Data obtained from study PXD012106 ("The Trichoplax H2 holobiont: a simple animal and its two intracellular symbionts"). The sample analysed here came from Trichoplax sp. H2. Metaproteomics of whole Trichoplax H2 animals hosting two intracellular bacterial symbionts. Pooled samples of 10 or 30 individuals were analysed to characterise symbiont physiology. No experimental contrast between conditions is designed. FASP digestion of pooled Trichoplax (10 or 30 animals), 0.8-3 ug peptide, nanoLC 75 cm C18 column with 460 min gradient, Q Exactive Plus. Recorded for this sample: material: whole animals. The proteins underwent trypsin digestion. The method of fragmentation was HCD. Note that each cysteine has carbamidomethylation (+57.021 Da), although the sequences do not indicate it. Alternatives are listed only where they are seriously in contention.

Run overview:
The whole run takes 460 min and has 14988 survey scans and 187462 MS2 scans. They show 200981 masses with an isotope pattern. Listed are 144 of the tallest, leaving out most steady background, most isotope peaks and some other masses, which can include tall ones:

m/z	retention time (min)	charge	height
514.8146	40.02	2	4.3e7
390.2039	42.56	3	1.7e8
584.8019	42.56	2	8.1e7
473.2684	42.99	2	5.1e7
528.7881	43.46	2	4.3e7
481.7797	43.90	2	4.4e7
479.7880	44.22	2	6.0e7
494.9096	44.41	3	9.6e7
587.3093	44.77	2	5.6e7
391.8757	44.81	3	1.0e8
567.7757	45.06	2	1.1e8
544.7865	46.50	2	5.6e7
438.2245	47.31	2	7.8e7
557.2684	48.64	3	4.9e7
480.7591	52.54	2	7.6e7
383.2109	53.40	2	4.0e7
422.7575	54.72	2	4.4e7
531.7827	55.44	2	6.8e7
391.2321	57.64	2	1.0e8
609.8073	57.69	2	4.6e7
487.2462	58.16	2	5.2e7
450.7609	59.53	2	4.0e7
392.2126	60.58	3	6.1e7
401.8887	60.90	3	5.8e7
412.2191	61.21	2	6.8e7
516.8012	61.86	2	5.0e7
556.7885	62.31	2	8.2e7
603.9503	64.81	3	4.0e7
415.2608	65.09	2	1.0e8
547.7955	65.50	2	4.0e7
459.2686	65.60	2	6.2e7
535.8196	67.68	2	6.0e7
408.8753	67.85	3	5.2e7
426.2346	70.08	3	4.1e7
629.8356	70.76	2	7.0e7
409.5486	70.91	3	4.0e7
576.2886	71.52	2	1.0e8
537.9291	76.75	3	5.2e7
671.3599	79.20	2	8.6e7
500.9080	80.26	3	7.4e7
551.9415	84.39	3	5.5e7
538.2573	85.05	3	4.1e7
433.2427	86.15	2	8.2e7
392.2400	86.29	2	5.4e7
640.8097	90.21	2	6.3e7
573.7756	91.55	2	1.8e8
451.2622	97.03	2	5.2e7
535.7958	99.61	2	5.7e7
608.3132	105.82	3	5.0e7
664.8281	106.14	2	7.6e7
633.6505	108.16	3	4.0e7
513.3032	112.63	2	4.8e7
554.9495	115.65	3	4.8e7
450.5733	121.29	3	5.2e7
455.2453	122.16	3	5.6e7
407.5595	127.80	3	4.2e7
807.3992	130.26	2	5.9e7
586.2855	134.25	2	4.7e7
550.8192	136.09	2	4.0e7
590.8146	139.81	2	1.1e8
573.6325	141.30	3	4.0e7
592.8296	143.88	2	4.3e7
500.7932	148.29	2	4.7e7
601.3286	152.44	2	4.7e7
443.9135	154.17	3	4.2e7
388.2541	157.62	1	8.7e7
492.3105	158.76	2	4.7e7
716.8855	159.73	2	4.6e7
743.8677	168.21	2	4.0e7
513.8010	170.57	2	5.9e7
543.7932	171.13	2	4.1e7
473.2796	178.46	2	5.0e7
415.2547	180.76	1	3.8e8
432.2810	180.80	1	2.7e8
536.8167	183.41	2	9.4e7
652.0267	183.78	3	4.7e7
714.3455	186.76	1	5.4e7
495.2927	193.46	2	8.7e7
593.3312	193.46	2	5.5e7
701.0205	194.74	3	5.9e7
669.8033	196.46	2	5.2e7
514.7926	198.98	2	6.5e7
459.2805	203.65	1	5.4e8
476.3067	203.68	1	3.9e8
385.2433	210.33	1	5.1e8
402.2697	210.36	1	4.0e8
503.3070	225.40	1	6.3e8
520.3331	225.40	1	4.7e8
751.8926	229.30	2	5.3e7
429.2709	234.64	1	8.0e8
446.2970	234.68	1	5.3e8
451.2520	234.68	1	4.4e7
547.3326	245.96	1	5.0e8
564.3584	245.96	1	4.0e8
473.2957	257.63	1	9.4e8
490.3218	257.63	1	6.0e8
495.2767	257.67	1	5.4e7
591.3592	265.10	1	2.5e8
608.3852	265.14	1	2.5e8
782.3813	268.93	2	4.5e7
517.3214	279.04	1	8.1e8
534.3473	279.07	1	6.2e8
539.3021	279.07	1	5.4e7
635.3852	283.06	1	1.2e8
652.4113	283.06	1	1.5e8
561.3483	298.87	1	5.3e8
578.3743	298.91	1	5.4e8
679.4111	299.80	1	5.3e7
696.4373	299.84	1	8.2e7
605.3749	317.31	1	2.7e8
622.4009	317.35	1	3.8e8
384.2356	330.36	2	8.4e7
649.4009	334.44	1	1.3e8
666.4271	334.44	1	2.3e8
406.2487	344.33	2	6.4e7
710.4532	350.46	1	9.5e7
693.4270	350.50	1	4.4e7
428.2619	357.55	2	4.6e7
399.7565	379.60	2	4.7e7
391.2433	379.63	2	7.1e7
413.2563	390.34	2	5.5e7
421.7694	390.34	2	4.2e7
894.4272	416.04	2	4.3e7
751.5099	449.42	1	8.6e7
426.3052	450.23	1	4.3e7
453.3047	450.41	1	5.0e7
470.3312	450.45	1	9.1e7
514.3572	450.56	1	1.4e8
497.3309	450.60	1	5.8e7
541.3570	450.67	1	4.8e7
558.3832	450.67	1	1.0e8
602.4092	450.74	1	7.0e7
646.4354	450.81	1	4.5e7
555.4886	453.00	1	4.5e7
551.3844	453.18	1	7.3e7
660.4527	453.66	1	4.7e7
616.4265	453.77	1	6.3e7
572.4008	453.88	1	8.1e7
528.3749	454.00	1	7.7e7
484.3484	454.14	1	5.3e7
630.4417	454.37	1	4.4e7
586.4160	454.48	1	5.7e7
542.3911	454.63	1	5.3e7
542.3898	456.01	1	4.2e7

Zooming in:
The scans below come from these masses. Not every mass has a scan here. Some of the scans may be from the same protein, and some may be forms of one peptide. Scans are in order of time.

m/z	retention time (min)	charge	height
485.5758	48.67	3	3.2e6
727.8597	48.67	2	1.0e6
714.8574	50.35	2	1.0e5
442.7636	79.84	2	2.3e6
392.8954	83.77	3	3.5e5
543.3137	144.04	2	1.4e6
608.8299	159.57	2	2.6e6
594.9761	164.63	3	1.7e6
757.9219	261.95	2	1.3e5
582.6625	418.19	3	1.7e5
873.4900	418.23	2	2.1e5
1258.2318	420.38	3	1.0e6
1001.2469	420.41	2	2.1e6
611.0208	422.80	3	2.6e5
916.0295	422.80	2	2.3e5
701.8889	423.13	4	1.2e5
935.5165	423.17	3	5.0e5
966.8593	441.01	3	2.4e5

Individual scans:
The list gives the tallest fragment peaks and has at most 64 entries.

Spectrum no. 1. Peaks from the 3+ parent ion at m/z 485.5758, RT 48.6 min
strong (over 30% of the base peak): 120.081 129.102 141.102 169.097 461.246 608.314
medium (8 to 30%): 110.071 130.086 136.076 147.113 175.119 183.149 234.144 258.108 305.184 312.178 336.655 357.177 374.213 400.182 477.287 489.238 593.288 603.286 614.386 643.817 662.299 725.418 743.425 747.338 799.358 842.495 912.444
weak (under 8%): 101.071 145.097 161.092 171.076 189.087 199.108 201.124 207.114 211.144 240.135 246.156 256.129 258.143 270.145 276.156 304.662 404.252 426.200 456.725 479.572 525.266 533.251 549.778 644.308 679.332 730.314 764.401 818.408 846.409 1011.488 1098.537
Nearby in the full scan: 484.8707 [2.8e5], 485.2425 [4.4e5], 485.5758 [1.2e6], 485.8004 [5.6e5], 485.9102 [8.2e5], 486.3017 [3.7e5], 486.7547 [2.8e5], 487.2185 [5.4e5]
Leading candidate: PATSSVIHEEQEK
Confidence in the match: 0.99
Protein: Vacuolar protein sorting-associated protein 35 (TRIADDRAFT_30598, B3S7E2, Trichoplax adhaerens)
Peak annotations: imm. Q 101.071 | imm. H 110.071 | y1-H2O 129.102 | y1-NH3 130.086 | a2 141.102 | y1 147.113 | b2 169.097 | y2-H2O 258.143 | b3 270.145 | y2 276.156 | b4 357.177 | y6++ 400.182 | b5-H2O 426.200 | y7++ 456.725 | p-H2O+++ 479.572 | b6-H2O 525.266 | y4 533.251 | y9++ 549.778 | y10++ 593.288 | y11++ 643.817 | y5 662.299 | y12++ 679.332 | y6 799.358 | y7 912.444 | y9 1098.537

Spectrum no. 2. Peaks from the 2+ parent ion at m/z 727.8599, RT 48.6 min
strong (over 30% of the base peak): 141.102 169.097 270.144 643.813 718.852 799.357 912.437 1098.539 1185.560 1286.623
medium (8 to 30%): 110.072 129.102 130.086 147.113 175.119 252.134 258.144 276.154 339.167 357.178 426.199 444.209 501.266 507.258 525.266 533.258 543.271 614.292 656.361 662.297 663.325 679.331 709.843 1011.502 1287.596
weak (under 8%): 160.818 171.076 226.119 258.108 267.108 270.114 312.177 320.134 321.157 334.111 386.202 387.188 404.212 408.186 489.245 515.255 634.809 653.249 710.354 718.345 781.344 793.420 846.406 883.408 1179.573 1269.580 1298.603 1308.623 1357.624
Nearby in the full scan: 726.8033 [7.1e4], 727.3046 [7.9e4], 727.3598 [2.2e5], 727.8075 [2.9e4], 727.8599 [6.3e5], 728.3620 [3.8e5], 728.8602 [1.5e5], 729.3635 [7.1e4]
Same neutral mass as scan 1, at another charge and at about the same time. Shared peaks include scan 1's y2, y4, y5, y6, y7, y9, y11++ and y12++.
Leading candidate: PATSSVIHEEQEK
Confidence in the match: 0.99
Protein: Vacuolar protein sorting-associated protein 35 (TRIADDRAFT_30598, B3S7E2, Trichoplax adhaerens)
Peak annotations: imm. H 110.072 | y1-H2O 129.102 | y1-NH3 130.086 | a2 141.102 | y1 147.113 | b2 169.097 | b3-H2O 252.134 | internal EQ 258.108 | y2-H2O 258.144 | internal HE 267.108 | b3 270.144 | y2 276.154 | b4-H2O 339.167 | b4 357.178 | y3-H2O 386.202 | y3-NH3 387.188 | y3 404.212 | b5-H2O 426.199 | b5 444.209 | b6-H2O 525.266 | y4 533.258 | b6 543.271 | y11-H2O++ 634.809 | y11++ 643.813 | b7 656.361 | y5 662.297 | y12++ 679.331 | p-H2O++ 718.852 | y6-H2O 781.344 | b8 793.420 | y6 799.357 | y7 912.437 | y8 1011.502 | y9 1098.539 | b11 1179.573 | y10 1185.560 | y11-NH3 1269.580 | y11 1286.623 | b12 1308.623

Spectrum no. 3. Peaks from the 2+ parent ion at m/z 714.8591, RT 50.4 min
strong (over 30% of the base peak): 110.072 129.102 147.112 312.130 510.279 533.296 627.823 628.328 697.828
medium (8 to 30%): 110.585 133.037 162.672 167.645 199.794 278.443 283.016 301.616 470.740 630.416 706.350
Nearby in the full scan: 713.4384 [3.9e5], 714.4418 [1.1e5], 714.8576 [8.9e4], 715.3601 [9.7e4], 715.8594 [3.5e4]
Leading candidate: unknown

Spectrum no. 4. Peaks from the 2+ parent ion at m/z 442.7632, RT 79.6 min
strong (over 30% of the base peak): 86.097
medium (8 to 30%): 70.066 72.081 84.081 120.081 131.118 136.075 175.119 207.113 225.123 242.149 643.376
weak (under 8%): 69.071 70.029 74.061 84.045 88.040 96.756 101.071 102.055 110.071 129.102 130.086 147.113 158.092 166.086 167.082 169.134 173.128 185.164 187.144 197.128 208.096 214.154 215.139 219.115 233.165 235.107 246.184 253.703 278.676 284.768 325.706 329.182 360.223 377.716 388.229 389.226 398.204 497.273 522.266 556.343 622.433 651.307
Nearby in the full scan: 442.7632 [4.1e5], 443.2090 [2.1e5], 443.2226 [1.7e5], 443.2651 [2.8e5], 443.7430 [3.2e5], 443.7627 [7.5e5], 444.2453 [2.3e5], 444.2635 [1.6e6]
Leading candidate: LQSPVNVK
Confidence in the match: 0.98
Protein: Vacuolar protein sorting-associated protein 35 (TRIADDRAFT_30598, B3S7E2, Trichoplax adhaerens)
Peak annotations: imm. P 70.066 | imm. V 72.081 | imm. Q-NH3 84.045 | imm. K-NH3 84.081 | imm. L/I 86.097 | imm. Q 101.071 | y1-H2O 129.102 | y1-NH3 130.086 | y1 147.113 | internal PV-CO 169.134 | internal PV 197.128 | a2 214.154 | b2-NH3 225.123 | b2 242.149 | y2 246.184 | y5++ 278.676 | b3 329.182 | y3 360.223 | internal SPVN 398.204 | y5 556.343 | y6 643.376

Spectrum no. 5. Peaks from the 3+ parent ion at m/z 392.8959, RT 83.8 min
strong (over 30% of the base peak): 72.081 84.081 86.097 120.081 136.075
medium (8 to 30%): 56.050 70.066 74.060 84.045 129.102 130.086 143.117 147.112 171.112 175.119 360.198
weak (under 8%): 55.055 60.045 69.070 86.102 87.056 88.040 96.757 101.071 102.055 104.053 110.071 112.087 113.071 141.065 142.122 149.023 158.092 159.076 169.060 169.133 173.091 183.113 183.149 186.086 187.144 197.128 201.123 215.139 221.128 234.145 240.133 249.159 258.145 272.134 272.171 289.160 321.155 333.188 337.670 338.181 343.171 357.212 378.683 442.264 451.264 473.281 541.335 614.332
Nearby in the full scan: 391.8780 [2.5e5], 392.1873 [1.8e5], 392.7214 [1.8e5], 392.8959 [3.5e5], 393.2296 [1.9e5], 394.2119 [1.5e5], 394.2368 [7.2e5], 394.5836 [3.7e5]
Leading candidate: KEIAVYIANR
Confidence in the match: 0.98
Protein: Vacuolar protein sorting-associated protein 35 (TRIADDRAFT_30598, B3S7E2, Trichoplax adhaerens)
Peak annotations: imm. V 72.081 | imm. E-H2O 84.045 | imm. K-NH3 84.081 | imm. L/I 86.097 | imm. N 87.056 | imm. E 102.055 | imm. R-NH3 112.087 | imm. Y 136.075 | internal AV-CO 143.117 | y1-NH3 158.092 | internal AV 171.112 | y1 175.119 | internal AN 186.086 | b2-H2O 240.133 | b2 258.145 | y2-NH3 272.134 | y2 289.160 | y3-NH3 343.171 | y3 360.198 | b4 442.264 | y4 473.281 | b5 541.335

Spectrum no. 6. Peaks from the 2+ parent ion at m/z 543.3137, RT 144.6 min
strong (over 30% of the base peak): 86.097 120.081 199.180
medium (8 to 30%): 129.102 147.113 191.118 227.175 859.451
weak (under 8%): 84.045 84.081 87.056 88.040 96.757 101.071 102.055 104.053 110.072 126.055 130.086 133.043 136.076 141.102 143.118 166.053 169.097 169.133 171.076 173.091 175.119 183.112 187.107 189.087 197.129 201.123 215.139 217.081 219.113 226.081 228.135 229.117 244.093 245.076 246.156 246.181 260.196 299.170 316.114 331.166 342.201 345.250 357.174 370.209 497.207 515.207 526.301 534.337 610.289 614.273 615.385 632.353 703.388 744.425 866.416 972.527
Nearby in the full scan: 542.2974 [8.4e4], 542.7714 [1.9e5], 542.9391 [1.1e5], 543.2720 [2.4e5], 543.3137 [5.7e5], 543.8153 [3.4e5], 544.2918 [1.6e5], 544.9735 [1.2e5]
Leading candidate: LLDEAAQVVK
Confidence in the match: 0.99
Protein: Vacuolar protein sorting-associated protein 35 (TRIADDRAFT_30598, B3S7E2, Trichoplax adhaerens)
Peak annotations: imm. E-H2O 84.045 | imm. K-NH3 84.081 | imm. L/I 86.097 | imm. D 88.040 | imm. Q 101.071 | imm. E 102.055 | y1-H2O 129.102 | y1-NH3 130.086 | y1 147.113 | a2 199.180 | internal LD-CO 201.123 | internal DE-CO 217.081 | b2 227.175 | internal QV 228.135 | internal LD 229.117 | internal DE 245.076 | y2 246.181 | internal AQV 299.170 | internal DEA 316.114 | b3 342.201 | y3 345.250 | internal AAQV 370.209 | y6 615.385 | y7 744.425 | y8 859.451 | y9 972.527

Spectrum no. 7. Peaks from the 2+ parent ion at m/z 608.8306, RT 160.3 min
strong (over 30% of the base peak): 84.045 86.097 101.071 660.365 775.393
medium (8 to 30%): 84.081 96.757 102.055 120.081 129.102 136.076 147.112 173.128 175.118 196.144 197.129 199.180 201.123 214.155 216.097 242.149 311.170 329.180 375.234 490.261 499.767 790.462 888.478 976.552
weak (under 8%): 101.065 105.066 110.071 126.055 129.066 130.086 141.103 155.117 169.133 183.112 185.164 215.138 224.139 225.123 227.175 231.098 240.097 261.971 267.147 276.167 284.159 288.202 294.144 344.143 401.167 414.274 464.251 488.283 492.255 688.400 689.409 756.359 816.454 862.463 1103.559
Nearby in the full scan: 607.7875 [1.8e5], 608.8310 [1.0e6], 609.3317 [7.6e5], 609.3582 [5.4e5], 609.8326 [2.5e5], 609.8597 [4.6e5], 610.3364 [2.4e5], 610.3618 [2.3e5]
Leading candidate: LSQLDGIDVTR
Confidence in the match: 0.99
Protein: Vacuolar protein sorting-associated protein 35 (TRIADDRAFT_30598, B3S7E2, Trichoplax adhaerens)
Peak annotations: imm. Q-NH3 84.045 | imm. L/I 86.097 | imm. Q 101.071 | a2 173.128 | y1 175.118 | b2-H2O 183.112 | b2 201.123 | internal QL-CO 214.155 | internal SQ 216.097 | internal QL 242.149 | y2 276.167 | b3-H2O 311.170 | b3 329.180 | y3 375.234 | internal DGID 401.167 | y4 490.261 | y9-H2O++ 499.767 | y6 660.365 | y7 775.393 | y8 888.478 | y10 1103.559

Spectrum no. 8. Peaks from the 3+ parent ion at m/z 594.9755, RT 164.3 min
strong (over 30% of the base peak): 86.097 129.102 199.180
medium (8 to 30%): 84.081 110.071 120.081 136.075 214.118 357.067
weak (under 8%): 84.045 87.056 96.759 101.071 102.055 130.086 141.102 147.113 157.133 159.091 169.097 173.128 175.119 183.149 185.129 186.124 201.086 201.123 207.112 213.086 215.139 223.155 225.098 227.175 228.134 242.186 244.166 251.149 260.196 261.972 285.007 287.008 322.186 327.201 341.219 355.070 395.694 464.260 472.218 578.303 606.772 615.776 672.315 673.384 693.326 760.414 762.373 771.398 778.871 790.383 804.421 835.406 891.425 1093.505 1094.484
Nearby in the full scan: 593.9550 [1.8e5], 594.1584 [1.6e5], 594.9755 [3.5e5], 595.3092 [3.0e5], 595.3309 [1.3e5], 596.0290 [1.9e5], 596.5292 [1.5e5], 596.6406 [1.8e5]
Leading candidate: LINVLHSDTPDQQFR
Confidence in the match: 0.99
Protein: Vacuolar protein sorting-associated protein 35 (TRIADDRAFT_30598, B3S7E2, Trichoplax adhaerens)
Peak annotations: imm. Q-NH3 84.045 | imm. L/I 86.097 | imm. N 87.056 | imm. Q 101.071 | imm. H 110.071 | imm. F 120.081 | y1 175.119 | internal NV-CO 186.124 | a2 199.180 | internal PD 213.086 | internal NV 214.118 | internal LH-CO 223.155 | internal HS 225.098 | b2 227.175 | internal IN 228.134 | internal LH 251.149 | y2 322.186 | internal INV 327.201 | b3 341.219 | y6++ 395.694 | internal NVLH 464.260 | y4 578.303 | y10-H2O++ 606.772 | y10++ 615.776 | y11++ 672.315 | y5 693.326 | y13++ 778.871 | y6 790.383 | y14++ 835.406 | y7 891.425 | y9 1093.505

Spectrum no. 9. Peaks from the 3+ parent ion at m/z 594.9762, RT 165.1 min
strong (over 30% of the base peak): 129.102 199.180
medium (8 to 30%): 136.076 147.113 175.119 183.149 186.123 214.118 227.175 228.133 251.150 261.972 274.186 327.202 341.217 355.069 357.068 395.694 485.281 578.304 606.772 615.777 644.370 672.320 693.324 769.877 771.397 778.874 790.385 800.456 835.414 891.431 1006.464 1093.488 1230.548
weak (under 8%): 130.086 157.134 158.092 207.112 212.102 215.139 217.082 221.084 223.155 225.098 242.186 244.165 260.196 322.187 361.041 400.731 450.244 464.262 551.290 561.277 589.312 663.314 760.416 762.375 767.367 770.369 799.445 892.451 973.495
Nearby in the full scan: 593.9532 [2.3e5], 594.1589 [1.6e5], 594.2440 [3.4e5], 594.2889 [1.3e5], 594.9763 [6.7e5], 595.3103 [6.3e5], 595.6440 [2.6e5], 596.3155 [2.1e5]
Same precursor as scan 8. Recurring here: scan 8's y6, y6++, y7, y9, y10++, y11++, y13++ and y14++.
Leading candidate: LINVLHSDTPDQQFR
Confidence in the match: 0.99
Protein: Vacuolar protein sorting-associated protein 35 (TRIADDRAFT_30598, B3S7E2, Trichoplax adhaerens)
Peak annotations: y1-NH3 158.092 | y1 175.119 | internal NV-CO 186.123 | a2 199.180 | internal NV 214.118 | internal DT 217.082 | internal LH-CO 223.155 | internal HS 225.098 | b2 227.175 | internal IN 228.133 | internal LH 251.150 | y2 322.187 | internal INV 327.202 | b3 341.217 | y6++ 395.694 | y3 450.244 | internal NVLH 464.262 | y4-NH3 561.277 | y4 578.304 | y10-H2O++ 606.772 | y10++ 615.777 | y11-H2O++ 663.314 | y11++ 672.320 | y5 693.324 | y13-H2O++ 769.877 | y13++ 778.874 | y6 790.385 | y14++ 835.414 | y7 891.431 | y8 1006.464 | y9 1093.488 | y10 1230.548

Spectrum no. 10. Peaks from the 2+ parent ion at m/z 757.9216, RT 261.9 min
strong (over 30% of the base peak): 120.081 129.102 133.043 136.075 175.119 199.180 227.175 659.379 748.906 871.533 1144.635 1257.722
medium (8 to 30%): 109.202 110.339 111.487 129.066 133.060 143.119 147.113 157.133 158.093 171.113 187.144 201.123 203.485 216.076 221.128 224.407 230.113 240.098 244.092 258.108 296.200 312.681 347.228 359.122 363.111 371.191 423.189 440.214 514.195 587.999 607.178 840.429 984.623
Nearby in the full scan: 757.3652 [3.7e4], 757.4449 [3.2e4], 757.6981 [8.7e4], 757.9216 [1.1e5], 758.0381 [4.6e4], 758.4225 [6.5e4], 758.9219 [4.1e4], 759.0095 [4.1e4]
Leading candidate: QELCLLVGTNLVR
Confidence in the match: 0.99
Protein: Vacuolar protein sorting-associated protein 35 (TRIADDRAFT_30598, B3S7E2, Trichoplax adhaerens)
Peak annotations: imm. C(cam) 133.043 | y1-NH3 158.093 | y1 175.119 | internal LL-CO 199.180 | internal LL 227.175 | a2 230.113 | b2-H2O 240.098 | b2 258.108 | b3 371.191 | b4-NH3 514.195 | y6 659.379 | p-H2O++ 748.906 | y8 871.533 | y9 984.623 | y10 1144.635 | y11 1257.722

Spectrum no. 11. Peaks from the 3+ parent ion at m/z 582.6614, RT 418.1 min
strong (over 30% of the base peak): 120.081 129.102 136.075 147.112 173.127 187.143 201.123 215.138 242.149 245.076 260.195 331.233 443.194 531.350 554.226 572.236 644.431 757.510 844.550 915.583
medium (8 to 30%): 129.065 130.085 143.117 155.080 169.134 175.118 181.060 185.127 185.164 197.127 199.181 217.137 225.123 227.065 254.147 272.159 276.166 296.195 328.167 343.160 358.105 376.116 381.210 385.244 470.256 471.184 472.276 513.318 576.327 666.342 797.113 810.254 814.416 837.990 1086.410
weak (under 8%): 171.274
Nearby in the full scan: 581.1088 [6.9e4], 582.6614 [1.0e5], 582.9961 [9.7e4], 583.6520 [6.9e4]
Leading candidate: EDMITLQASLLSLALK
Confidence in the match: 0.99
Protein: Vacuolar protein sorting-associated protein 35 (TRIADDRAFT_30598, B3S7E2, Trichoplax adhaerens)
Peak annotations: y1-H2O 129.102 | y1-NH3 130.085 | y1 147.112 | internal SL-CO 173.127 | internal LA 185.127 | internal IT-CO 187.143 | internal IT-H2O 197.127 | internal SL 201.123 | internal IT 215.138 | b2-H2O 227.065 | internal LQ 242.149 | b2 245.076 | internal ASL-H2O 254.147 | y2 260.195 | internal ASL 272.159 | y3 331.233 | b3-H2O 358.105 | b3 376.116 | internal ASLL 385.244 | b4-H2O 471.184 | y10-H2O++ 513.318 | y5 531.350 | b5-H2O 572.236 | y6 644.431 | y7 757.510 | y8 844.550 | y9 915.583

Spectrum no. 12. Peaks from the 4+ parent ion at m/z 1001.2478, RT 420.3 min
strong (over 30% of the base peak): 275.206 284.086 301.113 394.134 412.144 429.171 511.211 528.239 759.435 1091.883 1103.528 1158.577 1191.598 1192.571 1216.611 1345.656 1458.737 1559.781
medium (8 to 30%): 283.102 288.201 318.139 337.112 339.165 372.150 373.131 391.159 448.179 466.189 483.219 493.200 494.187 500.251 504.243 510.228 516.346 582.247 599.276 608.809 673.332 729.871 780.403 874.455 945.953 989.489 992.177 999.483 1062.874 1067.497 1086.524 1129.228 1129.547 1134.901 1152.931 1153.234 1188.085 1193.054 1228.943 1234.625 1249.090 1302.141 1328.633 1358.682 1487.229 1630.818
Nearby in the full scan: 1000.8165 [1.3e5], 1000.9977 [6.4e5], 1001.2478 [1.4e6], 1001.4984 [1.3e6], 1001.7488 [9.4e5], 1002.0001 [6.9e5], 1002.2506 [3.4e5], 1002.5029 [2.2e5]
Leading candidate: GNEQVAESTLQQLIDKINEEMATLEINDDNEQIKK selected as M+1
Confidence in the match: 0.85
Other possibilities: anything else [0.15]
Protein: Vacuolar protein sorting-associated protein 35 (TRIADDRAFT_30598, B3S7E2, Trichoplax adhaerens)
Peak annotations: y2 275.206 | b3-H2O 283.102 | b3-NH3 284.086 | b3 301.113 | internal NEQ 372.150 | internal NEE 373.131 | b4-NH3 412.144 | b4 429.171 | b5-H2O 510.228 | b5-NH3 511.211 | y4 516.346 | b5 528.239 | b6-NH3 582.247 | b6 599.276 | y10++ 608.809 | y11++ 673.332 | y12++ 729.871 | y6 759.435 | y13++ 780.403 | y7 874.455 | y16++ 945.953 | y8 989.489 | y27+++ 1062.874 | y18++ 1067.497 | y28+++ 1091.883 | y9 1103.528 | y29+++ 1134.901 | y30+++ 1158.577 | y20++ 1188.085 | y31+++ 1191.598 | y10 1216.611 | y22++ 1302.141 | y11-NH3 1328.633 | y11 1345.656 | y23++ 1358.682 | y12 1458.737 | y13 1559.781 | y14 1630.818

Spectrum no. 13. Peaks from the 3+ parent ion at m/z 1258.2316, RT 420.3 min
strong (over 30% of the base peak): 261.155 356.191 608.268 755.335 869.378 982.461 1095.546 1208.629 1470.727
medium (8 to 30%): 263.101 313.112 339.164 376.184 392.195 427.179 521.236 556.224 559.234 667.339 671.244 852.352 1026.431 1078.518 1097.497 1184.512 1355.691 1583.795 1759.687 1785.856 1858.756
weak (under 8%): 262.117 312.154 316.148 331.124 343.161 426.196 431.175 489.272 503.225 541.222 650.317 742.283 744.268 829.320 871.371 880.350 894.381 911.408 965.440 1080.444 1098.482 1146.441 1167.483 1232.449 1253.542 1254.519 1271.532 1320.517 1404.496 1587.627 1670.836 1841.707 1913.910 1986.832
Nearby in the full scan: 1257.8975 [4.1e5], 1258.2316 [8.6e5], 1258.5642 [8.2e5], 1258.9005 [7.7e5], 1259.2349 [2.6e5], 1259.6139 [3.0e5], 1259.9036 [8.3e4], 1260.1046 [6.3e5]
Leading candidate: NQLPDVDEDASSSNDGDVQDSIDFILLNFSEMNK selected as M+1
Confidence in the match: 0.99
Protein: Vacuolar protein sorting-associated protein 35 (TRIADDRAFT_30598, B3S7E2, Trichoplax adhaerens)
Peak annotations: y2 261.155 | internal NF 262.117 | internal DF 263.101 | internal PDV 312.154 | internal QDS-H2O 313.112 | internal DSI 316.148 | internal QDS 331.124 | b3-NH3 339.164 | internal DVQ 343.161 | b3 356.191 | internal IDF 376.184 | y3 392.195 | internal PDVD 427.179 | internal DSID 431.175 | internal IDFI 489.272 | y4-H2O 503.225 | y4 521.236 | internal PDVDE 556.224 | y5 608.268 | b6-NH3 650.317 | b6 667.339 | internal PDVDED 671.244 | y6 755.335 | y7-NH3 852.352 | y7 869.378 | b8-NH3 894.381 | b8 911.408 | y8-NH3 965.440 | y8 982.461 | b9 1026.431 | y9-NH3 1078.518 | b10-NH3 1080.444 | y9 1095.546 | b11-NH3 1167.483 | y10 1208.629 | b12 1271.532 | y11 1355.691 | y12 1470.727 | y13 1583.795 | b15 1587.627 | y14 1670.836 | b17 1759.687 | y15 1785.856 | b18-NH3 1841.707 | b18 1858.756 | y16 1913.910

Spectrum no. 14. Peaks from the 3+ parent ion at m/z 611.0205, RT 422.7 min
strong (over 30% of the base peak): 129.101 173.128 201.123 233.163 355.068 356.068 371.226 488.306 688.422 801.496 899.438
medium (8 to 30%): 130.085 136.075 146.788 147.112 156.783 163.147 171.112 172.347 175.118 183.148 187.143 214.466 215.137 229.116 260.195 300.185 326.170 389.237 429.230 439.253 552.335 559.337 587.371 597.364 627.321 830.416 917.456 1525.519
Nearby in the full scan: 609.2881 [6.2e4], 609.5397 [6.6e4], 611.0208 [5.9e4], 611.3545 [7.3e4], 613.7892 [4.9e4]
Leading candidate: IPIDIYDSILTVVELK
Confidence in the match: 0.98
Protein: Vacuolar protein sorting-associated protein 35 (TRIADDRAFT_30598, B3S7E2, Trichoplax adhaerens)
Peak annotations: y1-H2O 129.101 | y1-NH3 130.085 | imm. Y 136.075 | y1 147.112 | internal SI-CO 173.128 | a2 183.148 | internal LT-CO 187.143 | internal SI 201.123 | internal LT 215.137 | internal ID 229.116 | y2 260.195 | internal PID 326.170 | y3-H2O 371.226 | y3 389.237 | internal DSIL 429.230 | b4 439.253 | y4 488.306 | b5 552.335 | y5 587.371 | y6 688.422 | y7 801.496 | b7 830.416 | b8-H2O 899.438 | b8 917.456

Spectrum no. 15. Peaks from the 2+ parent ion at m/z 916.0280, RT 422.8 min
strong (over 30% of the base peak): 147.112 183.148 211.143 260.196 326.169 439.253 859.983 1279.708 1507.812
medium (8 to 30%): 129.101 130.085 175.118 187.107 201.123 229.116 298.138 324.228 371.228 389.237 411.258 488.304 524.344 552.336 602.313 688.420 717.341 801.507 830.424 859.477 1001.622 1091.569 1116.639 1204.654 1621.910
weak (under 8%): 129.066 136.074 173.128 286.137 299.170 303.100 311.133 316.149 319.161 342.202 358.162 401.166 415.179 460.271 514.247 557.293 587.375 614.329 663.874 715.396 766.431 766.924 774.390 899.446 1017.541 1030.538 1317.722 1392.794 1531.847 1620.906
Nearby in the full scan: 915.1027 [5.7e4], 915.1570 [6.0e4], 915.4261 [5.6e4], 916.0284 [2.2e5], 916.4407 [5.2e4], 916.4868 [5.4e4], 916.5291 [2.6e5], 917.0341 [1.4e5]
The same neutral mass as scan 14, at another charge and at about the same time. Recurring here: that scan's b7, y1, y2, y3, y4, y5, y6 and y7.
Leading candidate: IPIDIYDSILTVVELK
Confidence in the match: 0.99
Protein: Vacuolar protein sorting-associated protein 35 (TRIADDRAFT_30598, B3S7E2, Trichoplax adhaerens)
Peak annotations: y1-H2O 129.101 | y1-NH3 130.085 | imm. Y 136.074 | y1 147.112 | internal SI-CO 173.128 | a2 183.148 | internal SI 201.123 | b2 211.143 | internal ID 229.116 | y2 260.196 | internal DSI-H2O 298.138 | internal DSI 316.149 | b3 324.228 | internal PID 326.169 | internal IDI 342.202 | y3-H2O 371.228 | y3 389.237 | a4 411.258 | b4 439.253 | y4 488.304 | a5 524.344 | b5 552.336 | y5 587.375 | internal PIDIY 602.313 | y6 688.420 | b6 715.396 | internal PIDIYD 717.341 | y7 801.507 | b7 830.424 | y15++ 859.477 | y15++ isotope 859.983 | b8-H2O 899.446 | y9 1001.622 | b9 1030.538 | y10 1116.639 | y11 1279.708 | y12 1392.794 | y13 1507.812 | y14 1620.906

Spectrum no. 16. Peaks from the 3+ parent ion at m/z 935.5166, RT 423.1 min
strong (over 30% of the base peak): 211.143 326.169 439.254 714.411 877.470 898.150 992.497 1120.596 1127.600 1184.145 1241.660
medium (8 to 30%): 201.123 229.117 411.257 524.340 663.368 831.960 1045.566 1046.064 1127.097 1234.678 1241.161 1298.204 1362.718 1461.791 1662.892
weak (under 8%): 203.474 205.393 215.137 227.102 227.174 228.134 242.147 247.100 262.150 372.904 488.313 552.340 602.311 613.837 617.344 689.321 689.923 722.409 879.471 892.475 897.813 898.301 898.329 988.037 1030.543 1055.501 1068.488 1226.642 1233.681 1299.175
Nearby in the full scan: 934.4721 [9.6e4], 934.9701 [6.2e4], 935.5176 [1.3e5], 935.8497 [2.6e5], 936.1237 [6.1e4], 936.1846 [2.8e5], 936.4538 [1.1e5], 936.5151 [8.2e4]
Compared with scan 15, the neutral mass is about 973.49 Da heavier. Shared peaks include scan 15's b2, b4, b5 and b9. Moved by the same mass: that scan's y1 to 1120.596 (y9 here), y2 to 1233.681 (y10 here), y3 to 1362.718 (y11 here), y4 to 1461.791 (y12 here).
Leading candidate: IPIDIYDSILTVVELKDYPELLSR
Confidence in the match: 0.99
Protein: Vacuolar protein sorting-associated protein 35 (TRIADDRAFT_30598, B3S7E2, Trichoplax adhaerens)
Peak annotations: internal SI 201.123 | b2 211.143 | internal LT 215.137 | internal PE 227.102 | internal IL 227.174 | internal ID 229.117 | y2 262.150 | internal PID 326.169 | a4 411.257 | b4 439.254 | y4 488.313 | a5 524.340 | b5 552.340 | y10++ 617.344 | y6 714.411 | y7 877.470 | y23+++ 897.813 | y8 992.497 | b9 1030.543 | y18++ 1045.566 | b18++ 1046.064 | y9 1120.596 | y19++ 1127.097 | y10 1233.681 | y21++ 1241.161 | y11 1362.718 | y12 1461.791

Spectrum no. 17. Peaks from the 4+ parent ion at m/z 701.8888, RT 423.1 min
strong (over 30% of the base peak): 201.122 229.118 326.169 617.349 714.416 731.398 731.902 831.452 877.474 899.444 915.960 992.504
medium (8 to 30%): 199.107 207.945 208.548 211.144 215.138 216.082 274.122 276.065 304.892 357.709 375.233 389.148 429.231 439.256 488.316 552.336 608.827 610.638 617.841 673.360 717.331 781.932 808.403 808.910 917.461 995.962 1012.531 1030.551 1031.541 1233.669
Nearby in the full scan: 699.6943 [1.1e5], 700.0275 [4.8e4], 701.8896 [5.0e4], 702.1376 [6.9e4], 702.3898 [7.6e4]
Same neutral mass as scan 16, in a different charge state and at about the same time. Shared peaks include scan 16's b5, b9, y4, y6, y7, y8, y10 and y10++.
Leading candidate: IPIDIYDSILTVVELKDYPELLSR
Confidence in the match: 0.98
Protein: Vacuolar protein sorting-associated protein 35 (TRIADDRAFT_30598, B3S7E2, Trichoplax adhaerens)
Peak annotations: internal SI 201.122 | b2 211.144 | internal LT 215.138 | internal ID 229.118 | internal PID 326.169 | y6++ 357.709 | y3 375.233 | internal DSIL 429.231 | b4 439.256 | y4 488.316 | b5 552.336 | y10-NH3++ 608.827 | y10++ 617.349 | y11-NH3++ 673.360 | y6 714.416 | y12++ 731.398 | y12++ isotope 731.902 | y14++ 831.452 | y7 877.474 | b8-H2O 899.444 | b8 917.461 | y8 992.504 | b9-H2O 1012.531 | b9 1030.551 | y10 1233.669

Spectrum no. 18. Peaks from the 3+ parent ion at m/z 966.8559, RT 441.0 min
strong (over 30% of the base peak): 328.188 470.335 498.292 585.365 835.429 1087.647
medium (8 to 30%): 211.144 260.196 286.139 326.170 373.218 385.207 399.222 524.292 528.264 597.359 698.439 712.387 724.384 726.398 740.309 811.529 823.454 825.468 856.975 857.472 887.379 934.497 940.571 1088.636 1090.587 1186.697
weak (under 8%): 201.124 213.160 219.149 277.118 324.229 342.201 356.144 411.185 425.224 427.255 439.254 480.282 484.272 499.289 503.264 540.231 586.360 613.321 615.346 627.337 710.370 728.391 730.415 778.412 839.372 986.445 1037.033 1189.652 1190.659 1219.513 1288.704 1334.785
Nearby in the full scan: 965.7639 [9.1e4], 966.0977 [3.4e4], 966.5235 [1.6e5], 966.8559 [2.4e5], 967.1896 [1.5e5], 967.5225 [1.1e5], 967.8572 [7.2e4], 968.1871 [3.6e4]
Leading candidate: IVDVAVDIPSPEEAEFVFELLDPLIK selected as M+1
Confidence in the match: 0.99
Protein: Vacuolar protein sorting-associated protein 35 (TRIADDRAFT_30598, B3S7E2, Trichoplax adhaerens)
Peak annotations: internal IP 211.144 | b2 213.160 | y2 260.196 | internal EF 277.118 | internal DVA 286.139 | internal PLI 324.229 | internal DIP 326.170 | b3 328.188 | internal LLD 342.201 | internal PEE 356.144 | internal VDVA 385.207 | internal AVDI 399.222 | internal PSPE 411.185 | b4 427.255 | internal LLDP 439.254 | y4 470.335 | b5-H2O 480.282 | b5 498.292 | internal PSPEE 540.231 | y5 585.365 | b6 597.359 | y6 698.439 | b7 712.387 | y7 811.529 | y14-NH3++ 823.454 | b8 825.468 | y8 940.571 | y18++ 1037.033 | y9 1087.647 | y10 1186.697

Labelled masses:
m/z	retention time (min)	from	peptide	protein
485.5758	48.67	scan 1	PATSSVIHEEQEK	Vacuolar protein sorting-associated protein 35 (B3S7E2)
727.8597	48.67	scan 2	PATSSVIHEEQEK	Vacuolar protein sorting-associated protein 35 (B3S7E2)
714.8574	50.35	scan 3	not assigned	-
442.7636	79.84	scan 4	LQSPVNVK	Vacuolar protein sorting-associated protein 35 (B3S7E2)
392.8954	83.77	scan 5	KEIAVYIANR	Vacuolar protein sorting-associated protein 35 (B3S7E2)
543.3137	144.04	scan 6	LLDEAAQVVK	Vacuolar protein sorting-associated protein 35 (B3S7E2)
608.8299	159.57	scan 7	LSQLDGIDVTR	Vacuolar protein sorting-associated protein 35 (B3S7E2)
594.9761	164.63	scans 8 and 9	LINVLHSDTPDQQFR	Vacuolar protein sorting-associated protein 35 (B3S7E2)
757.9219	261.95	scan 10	QELCLLVGTNLVR	Vacuolar protein sorting-associated protein 35 (B3S7E2)
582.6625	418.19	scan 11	EDMITLQASLLSLALK	Vacuolar protein sorting-associated protein 35 (B3S7E2)
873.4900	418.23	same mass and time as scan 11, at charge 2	EDMITLQASLLSLALK	Vacuolar protein sorting-associated protein 35 (B3S7E2)
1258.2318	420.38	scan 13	NQLPDVDEDASSSNDGDVQDSIDFILLNFSEMNK selected as M+1	Vacuolar protein sorting-associated protein 35 (B3S7E2)
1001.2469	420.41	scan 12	GNEQVAESTLQQLIDKINEEMATLEINDDNEQIKK selected as M+1	Vacuolar protein sorting-associated protein 35 (B3S7E2)
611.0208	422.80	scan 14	IPIDIYDSILTVVELK	Vacuolar protein sorting-associated protein 35 (B3S7E2)
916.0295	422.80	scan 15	IPIDIYDSILTVVELK	Vacuolar protein sorting-associated protein 35 (B3S7E2)
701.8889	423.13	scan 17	IPIDIYDSILTVVELKDYPELLSR	Vacuolar protein sorting-associated protein 35 (B3S7E2)
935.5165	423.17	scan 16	IPIDIYDSILTVVELKDYPELLSR	Vacuolar protein sorting-associated protein 35 (B3S7E2)
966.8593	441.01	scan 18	IVDVAVDIPSPEEAEFVFELLDPLIK selected as M+1	Vacuolar protein sorting-associated protein 35 (B3S7E2)

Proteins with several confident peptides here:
- Scans 1, 2, 4, 5, 6, 7, 8, 9, 10, 11, 12, 13, 14, 15, 16, 17 and 18: 13 peptides of Vacuolar protein sorting-associated protein 35 (TRIADDRAFT_30598, B3S7E2, Trichoplax adhaerens). These scans cover residues 2-24, 159-192, 214-237, 289-296, 346-361, 405-428, 435-470, 495-509 and 739-773 of its 801 residues.